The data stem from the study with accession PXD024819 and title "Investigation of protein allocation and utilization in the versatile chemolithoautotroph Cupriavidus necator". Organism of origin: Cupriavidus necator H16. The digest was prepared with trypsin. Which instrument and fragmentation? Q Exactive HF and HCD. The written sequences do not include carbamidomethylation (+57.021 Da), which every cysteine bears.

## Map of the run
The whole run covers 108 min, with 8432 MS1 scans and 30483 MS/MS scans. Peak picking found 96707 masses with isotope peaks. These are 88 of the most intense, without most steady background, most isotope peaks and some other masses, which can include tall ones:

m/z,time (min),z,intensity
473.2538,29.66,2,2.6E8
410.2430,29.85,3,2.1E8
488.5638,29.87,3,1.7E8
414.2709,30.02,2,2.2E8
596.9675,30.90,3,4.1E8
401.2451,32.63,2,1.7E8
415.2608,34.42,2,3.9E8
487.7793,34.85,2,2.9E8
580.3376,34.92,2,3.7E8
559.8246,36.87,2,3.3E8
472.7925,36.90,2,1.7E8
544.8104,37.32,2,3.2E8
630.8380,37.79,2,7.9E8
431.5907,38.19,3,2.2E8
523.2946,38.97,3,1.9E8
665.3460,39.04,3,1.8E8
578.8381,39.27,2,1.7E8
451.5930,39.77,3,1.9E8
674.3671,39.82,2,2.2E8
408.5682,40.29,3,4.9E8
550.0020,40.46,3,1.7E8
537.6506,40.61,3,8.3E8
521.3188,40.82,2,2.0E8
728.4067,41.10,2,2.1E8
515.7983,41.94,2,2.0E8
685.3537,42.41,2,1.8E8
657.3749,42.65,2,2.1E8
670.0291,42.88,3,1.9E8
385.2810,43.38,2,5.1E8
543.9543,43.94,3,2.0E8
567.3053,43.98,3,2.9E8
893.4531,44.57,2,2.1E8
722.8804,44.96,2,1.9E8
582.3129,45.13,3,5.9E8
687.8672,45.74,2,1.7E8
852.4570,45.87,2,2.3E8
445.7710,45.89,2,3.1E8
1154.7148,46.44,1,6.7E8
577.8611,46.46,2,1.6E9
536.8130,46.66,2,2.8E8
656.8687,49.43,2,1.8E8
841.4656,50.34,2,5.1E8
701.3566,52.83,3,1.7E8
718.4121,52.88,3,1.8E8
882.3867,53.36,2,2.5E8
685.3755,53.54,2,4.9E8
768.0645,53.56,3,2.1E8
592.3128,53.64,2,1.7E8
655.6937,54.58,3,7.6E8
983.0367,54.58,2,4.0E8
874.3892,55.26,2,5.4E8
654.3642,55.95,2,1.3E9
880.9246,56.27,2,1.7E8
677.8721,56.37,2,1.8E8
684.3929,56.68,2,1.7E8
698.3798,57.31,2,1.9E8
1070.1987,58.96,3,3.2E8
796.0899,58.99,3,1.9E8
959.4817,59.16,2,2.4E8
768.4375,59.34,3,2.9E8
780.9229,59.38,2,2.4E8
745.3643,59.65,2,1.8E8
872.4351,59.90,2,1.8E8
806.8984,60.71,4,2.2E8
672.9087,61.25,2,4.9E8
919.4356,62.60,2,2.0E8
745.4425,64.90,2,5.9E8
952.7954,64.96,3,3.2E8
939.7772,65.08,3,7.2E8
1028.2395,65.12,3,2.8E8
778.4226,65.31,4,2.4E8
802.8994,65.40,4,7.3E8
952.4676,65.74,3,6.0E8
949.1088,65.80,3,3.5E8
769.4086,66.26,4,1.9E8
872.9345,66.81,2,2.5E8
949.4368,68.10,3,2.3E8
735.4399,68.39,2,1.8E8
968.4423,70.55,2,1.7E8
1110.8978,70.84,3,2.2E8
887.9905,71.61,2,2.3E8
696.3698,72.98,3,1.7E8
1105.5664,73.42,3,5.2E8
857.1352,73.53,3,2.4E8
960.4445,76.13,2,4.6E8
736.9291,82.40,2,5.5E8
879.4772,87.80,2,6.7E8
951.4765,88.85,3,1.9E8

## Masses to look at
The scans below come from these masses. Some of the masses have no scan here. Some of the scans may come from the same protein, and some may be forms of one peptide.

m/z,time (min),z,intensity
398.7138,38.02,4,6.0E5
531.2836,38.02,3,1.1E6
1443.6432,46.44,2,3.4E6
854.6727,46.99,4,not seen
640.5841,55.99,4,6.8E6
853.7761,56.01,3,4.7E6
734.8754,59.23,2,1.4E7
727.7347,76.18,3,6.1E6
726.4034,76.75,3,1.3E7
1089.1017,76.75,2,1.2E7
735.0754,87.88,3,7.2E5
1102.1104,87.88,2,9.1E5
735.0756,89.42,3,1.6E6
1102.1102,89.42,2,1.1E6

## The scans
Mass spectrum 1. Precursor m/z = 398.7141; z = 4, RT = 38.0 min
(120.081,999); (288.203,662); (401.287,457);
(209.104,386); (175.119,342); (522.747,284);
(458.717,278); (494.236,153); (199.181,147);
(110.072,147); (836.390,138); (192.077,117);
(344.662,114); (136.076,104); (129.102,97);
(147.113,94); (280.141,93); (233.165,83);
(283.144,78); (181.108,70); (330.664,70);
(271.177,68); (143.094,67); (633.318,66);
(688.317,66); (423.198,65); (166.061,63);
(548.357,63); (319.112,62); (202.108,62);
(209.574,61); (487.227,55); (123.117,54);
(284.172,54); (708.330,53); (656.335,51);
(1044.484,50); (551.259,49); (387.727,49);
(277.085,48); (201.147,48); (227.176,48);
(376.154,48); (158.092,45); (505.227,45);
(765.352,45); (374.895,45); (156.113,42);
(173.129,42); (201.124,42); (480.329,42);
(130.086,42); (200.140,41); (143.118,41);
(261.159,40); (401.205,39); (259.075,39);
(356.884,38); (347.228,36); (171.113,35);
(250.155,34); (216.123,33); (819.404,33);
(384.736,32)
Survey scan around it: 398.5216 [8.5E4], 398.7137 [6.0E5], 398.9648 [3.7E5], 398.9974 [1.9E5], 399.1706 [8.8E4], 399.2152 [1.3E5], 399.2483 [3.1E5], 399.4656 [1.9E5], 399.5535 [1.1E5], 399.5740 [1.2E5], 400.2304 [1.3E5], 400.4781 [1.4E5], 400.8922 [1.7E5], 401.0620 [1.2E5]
Annotation:
- y1 +R, 175.119
- y2 +L, 288.203
- y3 +L, 401.287
- y3^2, 201.147
- y4 +F, 548.357
- b2 +AH, 209.104
- b3 +A, 280.141
- b5 +VN(+0.98), 494.236
- b6 +G, 551.259
- b7 +H, 688.317
- b7^2, 344.662
- b8^2 +L, 401.205
- b9^2 +D, 458.717
- b11 +AG, 1044.484
- b11^2, 522.747
- y1-NH3, 158.092
- y2-NH3, 271.177
- a2, 181.108
- int. AV-CO, 143.118
- int. AV, 171.113
- int. LL-CO, 199.181
- int. LL, 227.176
- int. FL-CO, 233.165
- int. FL, 261.159
- int. HAVN(+0.98), 423.198
- Imm-H, 110.072
- Imm-F, 120.081
Peptide candidates:
1. AHAVN(+0.98)GHLDAGFLLR	0.95
From: DUF1688 family protein (H16_B1596, Q0K0U3)

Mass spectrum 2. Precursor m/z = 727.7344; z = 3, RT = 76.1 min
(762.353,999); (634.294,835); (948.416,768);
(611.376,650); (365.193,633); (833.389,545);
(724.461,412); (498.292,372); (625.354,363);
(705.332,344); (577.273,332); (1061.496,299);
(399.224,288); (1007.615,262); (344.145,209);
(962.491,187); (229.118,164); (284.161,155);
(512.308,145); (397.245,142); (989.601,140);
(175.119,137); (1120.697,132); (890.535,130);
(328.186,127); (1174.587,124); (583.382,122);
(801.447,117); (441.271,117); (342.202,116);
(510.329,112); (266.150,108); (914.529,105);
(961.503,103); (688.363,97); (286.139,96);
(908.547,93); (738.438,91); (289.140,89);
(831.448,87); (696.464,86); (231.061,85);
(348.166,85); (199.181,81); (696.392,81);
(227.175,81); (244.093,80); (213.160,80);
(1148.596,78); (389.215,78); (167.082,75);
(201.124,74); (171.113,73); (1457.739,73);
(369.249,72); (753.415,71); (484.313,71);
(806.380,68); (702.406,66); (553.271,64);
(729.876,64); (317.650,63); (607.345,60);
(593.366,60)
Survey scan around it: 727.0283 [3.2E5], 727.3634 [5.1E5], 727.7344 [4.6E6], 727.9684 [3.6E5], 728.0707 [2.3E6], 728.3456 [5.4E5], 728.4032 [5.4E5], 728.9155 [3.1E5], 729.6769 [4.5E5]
Annotation:
- y1 +R, 175.119
- y2 +W(+3.99), 365.193
- y4 +PD, 577.273
- y4^2, 289.140
- y5 +G, 634.294
- y5^2, 317.650
- y6 +A, 705.332
- y7 +G, 762.353
- y8 +A, 833.389
- y9 +D, 948.416
- y10 +L, 1061.496
- y11 +L, 1174.587
- y14 +PSV, 1457.739
- b2 +IG, 171.113
- b4 +ID, 399.224
- b5 +L, 512.308
- b6 +V, 611.376
- b7 +I, 724.461
- b9 +PS, 908.547
- b10 +V, 1007.615
- b11 +L, 1120.697
- y2-NH3, 348.166
- b6-H2O, 593.366
- b9-H2O, 890.535
- b10-H2O, 989.601
- a5, 484.313
- a6, 583.382
- a7, 696.464
- int. LL-CO, 199.181
- int. ID-CO, 201.124
- int. LV, 213.160
- int. LL, 227.175
- int. ID, 229.118
- int. DAG, 244.093
- int. PSV-H2O, 266.150
- int. PSV, 284.161
- int. GID, 286.139
- int. DLV, 328.186
- int. IDL, 342.202
- int. VIPS, 397.245
- int. IDLV, 441.271
- int. PSVLL, 510.329
- int. PSVLLD, 625.354
Peptide candidates:
1. IGIDLVIPSVLLDAGAGPDW(+3.99)R	0.90
From: DUF1688 family protein (H16_B1596, Q0K0U3)

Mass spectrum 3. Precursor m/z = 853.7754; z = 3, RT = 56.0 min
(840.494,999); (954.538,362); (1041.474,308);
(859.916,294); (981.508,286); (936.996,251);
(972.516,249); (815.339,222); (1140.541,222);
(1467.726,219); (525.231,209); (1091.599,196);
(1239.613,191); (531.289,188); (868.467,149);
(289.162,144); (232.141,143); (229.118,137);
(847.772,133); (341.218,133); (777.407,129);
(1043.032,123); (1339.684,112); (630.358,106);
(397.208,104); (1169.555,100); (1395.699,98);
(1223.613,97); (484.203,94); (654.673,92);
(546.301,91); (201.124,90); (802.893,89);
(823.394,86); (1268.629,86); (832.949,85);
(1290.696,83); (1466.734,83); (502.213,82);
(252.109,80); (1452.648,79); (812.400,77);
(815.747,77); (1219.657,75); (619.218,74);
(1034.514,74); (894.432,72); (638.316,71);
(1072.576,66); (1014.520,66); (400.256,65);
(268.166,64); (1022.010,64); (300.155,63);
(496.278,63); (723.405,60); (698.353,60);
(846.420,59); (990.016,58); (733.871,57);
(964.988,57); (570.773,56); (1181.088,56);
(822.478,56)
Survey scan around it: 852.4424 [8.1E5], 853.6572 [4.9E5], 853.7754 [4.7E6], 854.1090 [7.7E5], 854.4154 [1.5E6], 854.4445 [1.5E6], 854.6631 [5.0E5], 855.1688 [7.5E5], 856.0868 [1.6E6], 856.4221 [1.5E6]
Annotation:
- y2 +GR, 232.141
- y5 +GLE, 531.289
- y6 +V, 630.358
- y8 +PL, 840.494
- y9 +N, 954.538
- y10 +H, 1091.599
- y10^2, 546.301
- y11 +Q, 1219.657
- y12 +A, 1290.696
- y15^2 +FQV, 832.949
- y16^2 +A, 868.467
- y17^2 +H, 936.996
- y18^2 +A, 972.516
- y20^2 +SI, 1072.576
- y22^3 +AD, 777.407
- y23^3 +D, 815.747
- b2 +ID, 229.118
- b3 +A, 300.155
- b5 +DS, 502.213
- b8 +IAH, 823.394
- b9 +A, 894.432
- b11 +FQ, 1169.555
- b12 +V, 1268.629
- b14 +AQ, 1467.726
- b15^2 +H, 802.893
- b16^2 +N, 859.916
- b18^2 +PL, 964.988
- b19^2 +V, 1014.520
- b20^2 +G, 1043.032
- y8-H2O, 822.478
- b5-H2O, 484.203
- b20-NH3^2, 1034.514
- a2, 201.124
- p-NH3^3, 847.772
- int. HN, 252.109
Peptide candidates:
1. IDADSIAHAFQVAQHNPLVGLEGR with an M+1 precursor	0.99
From: DUF1688 family protein (H16_B1596, Q0K0U3)

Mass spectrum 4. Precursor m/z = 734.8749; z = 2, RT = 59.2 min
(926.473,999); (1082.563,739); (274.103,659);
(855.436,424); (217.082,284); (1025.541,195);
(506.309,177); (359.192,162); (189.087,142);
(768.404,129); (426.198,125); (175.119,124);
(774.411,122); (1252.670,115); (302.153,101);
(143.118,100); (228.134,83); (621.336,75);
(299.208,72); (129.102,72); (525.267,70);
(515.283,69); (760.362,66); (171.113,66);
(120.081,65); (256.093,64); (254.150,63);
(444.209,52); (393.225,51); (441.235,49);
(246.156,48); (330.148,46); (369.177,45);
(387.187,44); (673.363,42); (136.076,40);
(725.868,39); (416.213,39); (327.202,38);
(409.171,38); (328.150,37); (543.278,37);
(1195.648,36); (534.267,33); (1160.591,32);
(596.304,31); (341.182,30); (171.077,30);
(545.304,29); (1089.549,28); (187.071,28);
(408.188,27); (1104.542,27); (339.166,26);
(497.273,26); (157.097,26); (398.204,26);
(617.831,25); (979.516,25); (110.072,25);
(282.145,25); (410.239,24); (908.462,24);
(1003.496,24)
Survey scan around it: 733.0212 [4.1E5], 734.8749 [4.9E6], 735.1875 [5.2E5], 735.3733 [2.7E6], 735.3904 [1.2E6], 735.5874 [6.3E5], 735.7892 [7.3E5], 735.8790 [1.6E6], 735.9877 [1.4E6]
Annotation:
- y1 +R, 175.119
- y2 +A, 246.156
- y3 +F, 393.225
- y4 +L, 506.309
- y5 +D, 621.336
- y6 +F, 768.404
- y7 +S, 855.436
- y8 +A, 926.473
- y9 +V, 1025.541
- y10 +G, 1082.563
- y11 +L, 1195.648
- y12 +G, 1252.670
- b2 +SE, 217.082
- b3 +G, 274.103
- b4 +L, 387.187
- b5 +G, 444.209
- b6 +V, 543.278
- y8-H2O, 908.462
- y12-H2O^2, 617.831
- b3-H2O, 256.093
- b4-H2O, 369.177
- b5-H2O, 426.198
- b6-H2O, 525.267
- b7-H2O, 596.304
- a2, 189.087
- a4, 359.192
- a5, 416.213
- a6, 515.283
- p-H2O^2, 725.868
- int. GV-CO, 129.102
- int. GL-CO, 143.118
- int. GV, 157.097
- int. GL, 171.113
- int. EG, 187.071
- int. GLG, 228.134
- int. GLGV, 327.202
- Imm-F, 120.081
Peptide candidates:
1. SEGLGVASFDLFAR	0.99
From: DUF1688 family protein (H16_B1596, Q0K0U3)

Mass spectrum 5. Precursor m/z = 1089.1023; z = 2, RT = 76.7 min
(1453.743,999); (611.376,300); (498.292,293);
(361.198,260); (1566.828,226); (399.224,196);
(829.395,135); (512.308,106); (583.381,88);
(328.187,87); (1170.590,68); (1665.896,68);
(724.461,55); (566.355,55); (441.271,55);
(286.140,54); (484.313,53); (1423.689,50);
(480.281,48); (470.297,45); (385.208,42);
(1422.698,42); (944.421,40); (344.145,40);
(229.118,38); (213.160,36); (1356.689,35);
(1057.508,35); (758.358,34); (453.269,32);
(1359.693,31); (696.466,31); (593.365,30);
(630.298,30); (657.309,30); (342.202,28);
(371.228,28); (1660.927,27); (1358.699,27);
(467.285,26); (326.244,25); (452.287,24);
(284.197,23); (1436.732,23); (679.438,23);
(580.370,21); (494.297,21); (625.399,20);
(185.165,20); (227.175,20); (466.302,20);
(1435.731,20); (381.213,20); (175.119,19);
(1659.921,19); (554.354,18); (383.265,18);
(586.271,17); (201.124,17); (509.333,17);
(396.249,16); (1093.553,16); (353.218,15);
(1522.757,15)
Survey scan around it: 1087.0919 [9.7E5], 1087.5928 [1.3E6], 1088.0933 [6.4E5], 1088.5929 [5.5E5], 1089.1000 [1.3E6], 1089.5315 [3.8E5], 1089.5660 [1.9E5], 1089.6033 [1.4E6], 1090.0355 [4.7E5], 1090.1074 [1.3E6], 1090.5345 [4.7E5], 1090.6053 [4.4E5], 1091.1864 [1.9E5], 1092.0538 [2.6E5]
Relative to scan 2, the neutral mass is about 3.99 Da lighter. Recurring here: scan 2's b4, b5, b6, b7 and y1. Shifted by that mass: scan 2's y2 to 361.198, y5 to 630.298, y7 to 758.358, y8 to 829.395, y9 to 944.421.
Annotation:
- y1 +R, 175.119
- y2 +W, 361.198
- y5 +GPD, 630.298
- y7 +GA, 758.358
- y8 +A, 829.395
- y9 +D, 944.421
- y10 +L, 1057.508
- y11 +L, 1170.590
- y13 +SV, 1356.689
- y14 +P, 1453.743
- y15 +I, 1566.828
- y16 +V, 1665.896
- b3 +IGI, 284.197
- b4 +D, 399.224
- b5 +L, 512.308
- b6 +V, 611.376
- b7 +I, 724.461
- y14-H2O, 1435.731
- b4-H2O, 381.213
- b5-H2O, 494.297
- b6-H2O, 593.365
- a4, 371.228
- a5, 484.313
- a6, 583.381
- a7, 696.466
- int. LV-CO, 185.165
- int. ID-CO, 201.124
- int. LV, 213.160
- int. LL, 227.175
- int. ID, 229.118
- int. GID, 286.140
- int. LVI, 326.244
- int. DLV, 328.187
- int. IDL, 342.202
- int. IDLV, 441.271
- y14-H2O+i, 1436.732
Peptide candidates:
1. IGIDLVIPSVLLDAGAGPDWR	0.99
From: DUF1688 family protein (H16_B1596, Q0K0U3)

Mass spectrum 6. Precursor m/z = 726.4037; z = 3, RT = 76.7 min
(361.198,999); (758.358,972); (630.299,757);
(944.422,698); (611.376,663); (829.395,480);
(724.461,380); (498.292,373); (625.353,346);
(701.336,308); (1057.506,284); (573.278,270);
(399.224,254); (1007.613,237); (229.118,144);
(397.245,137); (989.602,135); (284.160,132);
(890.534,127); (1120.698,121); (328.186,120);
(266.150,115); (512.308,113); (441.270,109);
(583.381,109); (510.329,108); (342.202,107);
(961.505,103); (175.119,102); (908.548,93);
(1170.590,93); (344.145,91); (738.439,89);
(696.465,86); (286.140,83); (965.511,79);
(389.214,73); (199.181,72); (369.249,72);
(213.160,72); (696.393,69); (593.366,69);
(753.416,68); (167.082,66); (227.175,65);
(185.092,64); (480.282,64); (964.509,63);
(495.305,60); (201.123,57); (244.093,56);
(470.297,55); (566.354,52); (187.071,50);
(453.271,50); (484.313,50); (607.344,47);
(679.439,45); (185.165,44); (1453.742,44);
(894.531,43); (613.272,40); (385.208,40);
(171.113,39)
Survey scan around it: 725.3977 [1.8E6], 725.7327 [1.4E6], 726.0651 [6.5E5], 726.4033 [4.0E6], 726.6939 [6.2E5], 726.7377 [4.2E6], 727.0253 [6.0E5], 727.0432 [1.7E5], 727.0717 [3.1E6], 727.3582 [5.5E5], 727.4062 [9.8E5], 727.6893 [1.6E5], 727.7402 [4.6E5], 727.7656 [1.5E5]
Same neutral mass as scan 5, at another charge and at about the same time. Recurring here: that scan's y2, y5, y7, y8, y9, y10, y11 and y14.
Annotation:
- y1 +R, 175.119
- y2 +W, 361.198
- y4 +PD, 573.278
- y5 +G, 630.299
- y6 +A, 701.336
- y7 +G, 758.358
- y8 +A, 829.395
- y9 +D, 944.422
- y10 +L, 1057.506
- y11 +L, 1170.590
- y14 +PSV, 1453.742
- b2 +IG, 171.113
- b4 +ID, 399.224
- b5 +L, 512.308
- b6 +V, 611.376
- b7 +I, 724.461
- b9 +PS, 908.548
- b10 +V, 1007.613
- b11 +L, 1120.698
- y5-NH3, 613.272
- b6-H2O, 593.366
- b9-H2O, 890.534
- b10-H2O, 989.602
- a5, 484.313
- a6, 583.381
- a7, 696.465
- int. PS-H2O, 167.082
- int. PS, 185.092
- int. LV-CO, 185.165
- int. DA, 187.071
- int. LL-CO, 199.181
- int. ID-CO, 201.123
- int. LV, 213.160
- int. LL, 227.175
- int. ID, 229.118
- int. DAG, 244.093
- int. PSV-H2O, 266.150
- int. PSV, 284.160
- int. GID, 286.140
- int. DLV, 328.186
- int. IDL, 342.202
- int. VIPS, 397.245
- int. IDLV, 441.270
- int. PSVLL, 510.329
- int. PSVLLD, 625.353
Peptide candidates:
1. IGIDLVIPSVLLDAGAGPDWR	0.99
From: DUF1688 family protein (H16_B1596, Q0K0U3)

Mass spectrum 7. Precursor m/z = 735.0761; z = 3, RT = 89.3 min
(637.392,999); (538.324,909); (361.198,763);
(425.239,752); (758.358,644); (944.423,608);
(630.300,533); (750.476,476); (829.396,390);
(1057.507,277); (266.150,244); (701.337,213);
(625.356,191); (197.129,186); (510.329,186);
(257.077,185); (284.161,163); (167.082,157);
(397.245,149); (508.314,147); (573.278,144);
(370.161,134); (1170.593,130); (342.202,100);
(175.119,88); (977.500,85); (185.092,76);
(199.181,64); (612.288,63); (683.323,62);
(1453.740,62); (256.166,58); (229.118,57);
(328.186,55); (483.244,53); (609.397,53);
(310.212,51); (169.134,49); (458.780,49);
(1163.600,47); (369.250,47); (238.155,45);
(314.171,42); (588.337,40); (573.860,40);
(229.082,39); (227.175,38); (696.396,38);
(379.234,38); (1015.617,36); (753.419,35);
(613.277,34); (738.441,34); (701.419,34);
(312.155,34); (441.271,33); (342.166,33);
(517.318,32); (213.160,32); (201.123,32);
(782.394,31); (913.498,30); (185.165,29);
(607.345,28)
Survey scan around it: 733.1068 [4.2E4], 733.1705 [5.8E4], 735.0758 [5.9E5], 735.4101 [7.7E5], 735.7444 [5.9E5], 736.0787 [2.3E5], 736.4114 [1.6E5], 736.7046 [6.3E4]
Against scan 5, this peptide measures about 26.02 Da heavier. The peaks in common include scan 5's y2, y5, y7, y8, y9, y10, y11 and y14. Moved by the same mass: that scan's b3 to 310.212, b4 to 425.239, b5 to 538.324, b6 to 637.392, b7 to 750.476.
Annotation:
- y1 +R, 175.119
- y2 +W, 361.198
- y4 +PD, 573.278
- y5 +G, 630.300
- y6 +A, 701.337
- y7 +G, 758.358
- y8 +A, 829.396
- y9 +D, 944.423
- y10 +L, 1057.507
- y11 +L, 1170.593
- y14 +PSV, 1453.740
- b2 +(+26.02)-IG, 197.129
- b3 +I, 310.212
- b4 +D, 425.239
- b5 +L, 538.324
- b6 +V, 637.392
- b7 +I, 750.476
- y5-H2O, 612.288
- y5-NH3, 613.277
- y6-H2O, 683.323
- y6-H2O^2, 342.166
- b10-H2O, 1015.617
- a2, 169.134
- a4, 397.245
- a5, 510.329
- a6, 609.397
- int. PS-H2O, 167.082
- int. PS, 185.092
- int. LV-CO, 185.165
- int. LL-CO, 199.181
- int. ID-CO, 201.123
- int. LV, 213.160
- int. LL, 227.175
- int. ID, 229.118
- int. PSV-H2O, 266.150
- int. PSV, 284.161
- int. DLV, 328.186
- int. IDL, 342.202
- int. IDLV, 441.271
- int. PSVLLD, 625.356
Peptide candidates:
1. (+26.02)-IGIDLVIPSVLLDAGAGPDWR	0.90
From: DUF1688 family protein (H16_B1596, Q0K0U3)

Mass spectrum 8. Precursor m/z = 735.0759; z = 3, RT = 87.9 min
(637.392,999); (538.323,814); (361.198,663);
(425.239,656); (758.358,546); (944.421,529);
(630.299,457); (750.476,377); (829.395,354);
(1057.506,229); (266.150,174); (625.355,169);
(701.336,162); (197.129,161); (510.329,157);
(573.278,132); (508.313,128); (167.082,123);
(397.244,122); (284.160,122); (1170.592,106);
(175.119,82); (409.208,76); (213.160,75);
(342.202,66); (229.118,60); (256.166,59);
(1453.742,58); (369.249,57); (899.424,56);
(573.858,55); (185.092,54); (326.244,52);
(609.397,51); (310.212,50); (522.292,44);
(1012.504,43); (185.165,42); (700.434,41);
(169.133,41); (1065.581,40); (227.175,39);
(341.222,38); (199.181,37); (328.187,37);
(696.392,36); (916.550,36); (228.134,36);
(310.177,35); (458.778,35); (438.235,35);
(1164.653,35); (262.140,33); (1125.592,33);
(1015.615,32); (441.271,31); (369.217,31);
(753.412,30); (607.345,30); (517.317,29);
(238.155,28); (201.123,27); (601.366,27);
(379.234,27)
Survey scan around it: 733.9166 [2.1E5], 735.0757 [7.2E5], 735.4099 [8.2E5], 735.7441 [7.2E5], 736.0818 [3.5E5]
Same precursor as scan 7. Shared peaks include that scan's y5, y6, y7, y8, y9, y10, y11 and y14.
Annotation:
- y1 +R, 175.119
- y2 +W, 361.198
- y4 +PD, 573.278
- y5 +G, 630.299
- y6 +A, 701.336
- y7 +G, 758.358
- y8 +A, 829.395
- y9 +D, 944.421
- y10 +L, 1057.506
- y11 +L, 1170.592
- y14 +PSV, 1453.742
- b2 +(+26.02)-IG, 197.129
- b3 +I, 310.212
- b4 +D, 425.239
- b5 +L, 538.323
- b6 +V, 637.392
- b7 +I, 750.476
- b9-H2O, 916.550
- b10-H2O, 1015.615
- a2, 169.133
- a4, 397.244
- a5, 510.329
- a6, 609.397
- int. PS-H2O, 167.082
- int. PS, 185.092
- int. LV-CO, 185.165
- int. LL-CO, 199.181
- int. ID-CO, 201.123
- int. LV, 213.160
- int. LL, 227.175
- int. ID, 229.118
- int. PSV-H2O, 266.150
- int. PSV, 284.160
- int. LVI, 326.244
- int. DLV, 328.187
- int. IDL, 342.202
- int. IDLV, 441.271
- int. PSVLLD, 625.355
Peptide candidates:
1. (+26.02)-IGIDLVIPSVLLDAGAGPDWR	0.90
From: DUF1688 family protein (H16_B1596, Q0K0U3)

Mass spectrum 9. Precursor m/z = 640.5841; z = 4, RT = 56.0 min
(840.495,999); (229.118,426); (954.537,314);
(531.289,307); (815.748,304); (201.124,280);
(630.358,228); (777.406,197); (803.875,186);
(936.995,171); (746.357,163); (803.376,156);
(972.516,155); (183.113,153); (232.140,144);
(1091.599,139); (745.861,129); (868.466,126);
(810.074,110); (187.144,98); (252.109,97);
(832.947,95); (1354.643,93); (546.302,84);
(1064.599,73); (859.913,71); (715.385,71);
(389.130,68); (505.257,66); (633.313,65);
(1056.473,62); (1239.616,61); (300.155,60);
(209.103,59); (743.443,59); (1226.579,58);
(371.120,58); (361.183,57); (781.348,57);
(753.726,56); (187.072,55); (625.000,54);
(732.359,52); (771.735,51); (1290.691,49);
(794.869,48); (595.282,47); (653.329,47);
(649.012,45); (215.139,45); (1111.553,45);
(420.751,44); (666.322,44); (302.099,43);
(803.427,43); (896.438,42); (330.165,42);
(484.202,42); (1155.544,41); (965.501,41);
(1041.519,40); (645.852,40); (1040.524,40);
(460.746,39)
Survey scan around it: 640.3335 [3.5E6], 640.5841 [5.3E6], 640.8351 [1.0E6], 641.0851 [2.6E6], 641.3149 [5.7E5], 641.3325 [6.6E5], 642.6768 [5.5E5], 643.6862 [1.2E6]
Annotation:
- y2 +GR, 232.140
- y3 +E, 361.183
- y5 +GL, 531.289
- y6 +V, 630.358
- y7 +L, 743.443
- y8 +P, 840.495
- y8^2, 420.751
- y9 +N, 954.537
- y10 +H, 1091.599
- y10^2, 546.302
- y12 +AQ, 1290.691
- y12^2, 645.852
- y15^2 +FQV, 832.947
- y16^2 +A, 868.466
- y17^2 +H, 936.995
- y17^3, 625.000
- y18^2 +A, 972.516
- y20^3 +SI, 715.385
- y21^3 +D, 753.726
- y22^3 +A, 777.406
- y23^3 +D, 815.748
- b2 +ID, 229.118
- b3 +A, 300.155
- b16^2, 859.913
- b5-H2O, 484.202
- a2, 201.124
- int. DA, 187.072
- int. AH, 209.103
- int. HN, 252.109
- int. DAD, 302.099
- int. DADS, 389.130
Peptide candidates:
1. IDADSIAHAFQVAQHNPLVGLEGR with an M+1 precursor	0.99
From: DUF1688 family protein (H16_B1596, Q0K0U3)

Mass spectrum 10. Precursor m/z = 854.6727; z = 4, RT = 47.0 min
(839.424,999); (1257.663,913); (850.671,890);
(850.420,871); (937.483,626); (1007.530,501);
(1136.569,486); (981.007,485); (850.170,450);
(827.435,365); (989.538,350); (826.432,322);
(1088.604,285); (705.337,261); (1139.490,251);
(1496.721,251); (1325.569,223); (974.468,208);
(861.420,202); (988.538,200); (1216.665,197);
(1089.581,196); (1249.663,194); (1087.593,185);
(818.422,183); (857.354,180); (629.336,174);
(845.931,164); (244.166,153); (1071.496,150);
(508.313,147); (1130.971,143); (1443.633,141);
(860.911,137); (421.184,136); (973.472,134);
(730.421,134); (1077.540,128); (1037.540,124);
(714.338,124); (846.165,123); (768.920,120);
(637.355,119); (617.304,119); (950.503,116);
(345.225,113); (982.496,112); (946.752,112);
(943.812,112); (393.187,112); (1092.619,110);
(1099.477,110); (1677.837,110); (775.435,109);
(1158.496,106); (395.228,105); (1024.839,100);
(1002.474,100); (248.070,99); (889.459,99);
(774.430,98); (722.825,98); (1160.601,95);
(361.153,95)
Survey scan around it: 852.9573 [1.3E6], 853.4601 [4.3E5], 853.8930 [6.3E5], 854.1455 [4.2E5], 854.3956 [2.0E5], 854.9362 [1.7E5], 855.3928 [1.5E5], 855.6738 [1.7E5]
Annotation:
- y3 +AVR, 345.225
- y6 +CAE, 705.337
- y7 +L, 818.422
- y10 +SAL, 1089.581
- y11 +A, 1160.601
- y12 +P, 1257.663
- y12^2, 629.336
- y16, 1677.837
- y16^2, 839.424
- y18^2 +PV, 937.483
- y19^2 +S, 981.007
- y20^2 +L, 1037.540
- y27^3, 943.812
- y29^3 +NE, 1024.839
- y31^3 +TG, 1077.540
- b11, 1099.477
- b8-NH3, 857.354
- b12-NH3, 1139.490
- b13-NH3, 1325.569
- b17-H2O^2, 860.911
- b17-NH3^2, 861.420
- b19-NH3^2, 974.468
- b20-H2O^2, 1002.474
- b21-NH3^2, 1071.496
- p-H2O^4, 850.170
- p-NH3^4, 850.420
- int. HPAS, 393.187
- int. PEGH, 421.184
- int. PVPEGH, 617.304
- p-NH3^4+i, 850.671
Peptide candidates:
1. QGTGNEMRPGAGWLSPVPEGHPASALLCAEAVR	0.90
From: DUF1688 family protein (H16_B1596, Q0K0U3)
Likely co-fragmented peptide: IVSCLEGGYNLSALGR, 2+, precursor 854.94. Ions: y7 730.421, y9 950.503, y10 1007.530, y11 1136.569, y14 1496.721

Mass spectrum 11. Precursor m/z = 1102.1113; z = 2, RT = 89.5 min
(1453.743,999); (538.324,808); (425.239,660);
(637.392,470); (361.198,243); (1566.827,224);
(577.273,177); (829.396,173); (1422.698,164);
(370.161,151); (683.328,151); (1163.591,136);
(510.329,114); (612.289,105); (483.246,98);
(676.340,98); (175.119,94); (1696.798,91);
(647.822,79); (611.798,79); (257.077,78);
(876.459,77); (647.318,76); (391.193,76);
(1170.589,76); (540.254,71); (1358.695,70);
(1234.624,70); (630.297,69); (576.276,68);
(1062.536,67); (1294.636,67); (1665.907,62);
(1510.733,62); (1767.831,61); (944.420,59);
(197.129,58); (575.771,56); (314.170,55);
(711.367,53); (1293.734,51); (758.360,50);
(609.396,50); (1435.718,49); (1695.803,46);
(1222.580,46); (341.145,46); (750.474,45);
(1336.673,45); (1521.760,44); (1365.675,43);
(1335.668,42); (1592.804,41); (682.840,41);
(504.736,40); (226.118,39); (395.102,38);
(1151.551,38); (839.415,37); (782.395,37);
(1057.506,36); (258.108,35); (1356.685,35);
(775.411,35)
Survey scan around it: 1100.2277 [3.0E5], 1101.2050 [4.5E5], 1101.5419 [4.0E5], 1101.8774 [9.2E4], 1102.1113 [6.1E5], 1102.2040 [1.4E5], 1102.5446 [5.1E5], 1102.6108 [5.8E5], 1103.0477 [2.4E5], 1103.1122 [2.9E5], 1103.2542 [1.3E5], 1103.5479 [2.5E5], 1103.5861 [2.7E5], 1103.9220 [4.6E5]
The same neutral mass as scan 7, at another charge and at about the same time. The peaks in common include scan 7's y2, y5, y7, y8, y9, y10, y11 and y14.
Annotation:
- y1 +R, 175.119
- y2 +W, 361.198
- y5 +GPD, 630.297
- y7 +GA, 758.360
- y8 +A, 829.396
- y9 +D, 944.420
- y10 +L, 1057.506
- y11 +L, 1170.589
- y13 +SV, 1356.685
- y14 +P, 1453.743
- y15 +I, 1566.827
- y16 +V, 1665.907
- b2 +(+26.02)-IG, 197.129
- b4 +ID, 425.239
- b5 +L, 538.324
- b6 +V, 637.392
- b7 +I, 750.474
- y5-H2O, 612.289
- y6-H2O, 683.328
- y15-NH3^2, 775.411
- a5, 510.329
- a6, 609.396
- int. AGP, 226.118
- int. AGPD, 341.145
Peptide candidates:
1. (+26.02)-IGIDLVIPSVLLDAGAGPDWR	0.90
From: DUF1688 family protein (H16_B1596, Q0K0U3)

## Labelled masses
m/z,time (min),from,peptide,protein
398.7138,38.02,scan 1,AHAVN(+0.98)GHLDAGFLLR,DUF1688 family protein (Q0K0U3)
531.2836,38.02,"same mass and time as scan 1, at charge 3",AHAVN(+0.98)GHLDAGFLLR,DUF1688 family protein (Q0K0U3)
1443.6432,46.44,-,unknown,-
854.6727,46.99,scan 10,QGTGNEMRPGAGWLSPVPEGHPASALLCAEAVR,DUF1688 family protein (Q0K0U3)
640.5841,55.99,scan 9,IDADSIAHAFQVAQHNPLVGLEGR with an M+1 precursor,DUF1688 family protein (Q0K0U3)
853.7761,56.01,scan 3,IDADSIAHAFQVAQHNPLVGLEGR with an M+1 precursor,DUF1688 family protein (Q0K0U3)
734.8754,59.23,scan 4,SEGLGVASFDLFAR,DUF1688 family protein (Q0K0U3)
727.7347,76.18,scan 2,IGIDLVIPSVLLDAGAGPDW(+3.99)R,DUF1688 family protein (Q0K0U3)
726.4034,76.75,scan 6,IGIDLVIPSVLLDAGAGPDWR,DUF1688 family protein (Q0K0U3)
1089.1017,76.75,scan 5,IGIDLVIPSVLLDAGAGPDWR,DUF1688 family protein (Q0K0U3)
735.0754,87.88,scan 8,(+26.02)-IGIDLVIPSVLLDAGAGPDWR,DUF1688 family protein (Q0K0U3)
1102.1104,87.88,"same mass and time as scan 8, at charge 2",(+26.02)-IGIDLVIPSVLLDAGAGPDWR,DUF1688 family protein (Q0K0U3)
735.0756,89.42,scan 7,(+26.02)-IGIDLVIPSVLLDAGAGPDWR,DUF1688 family protein (Q0K0U3)
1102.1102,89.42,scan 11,(+26.02)-IGIDLVIPSVLLDAGAGPDWR,DUF1688 family protein (Q0K0U3)

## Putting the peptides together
- Scans 1, 2, 3, 4, 5, 6, 7, 8, 9, 10 and 11: 5 peptides of DUF1688 family protein (H16_B1596, Q0K0U3). These scans cover residues 15-47, 134-154, 167-180, 201-224 and 257-271 of its 440 residues.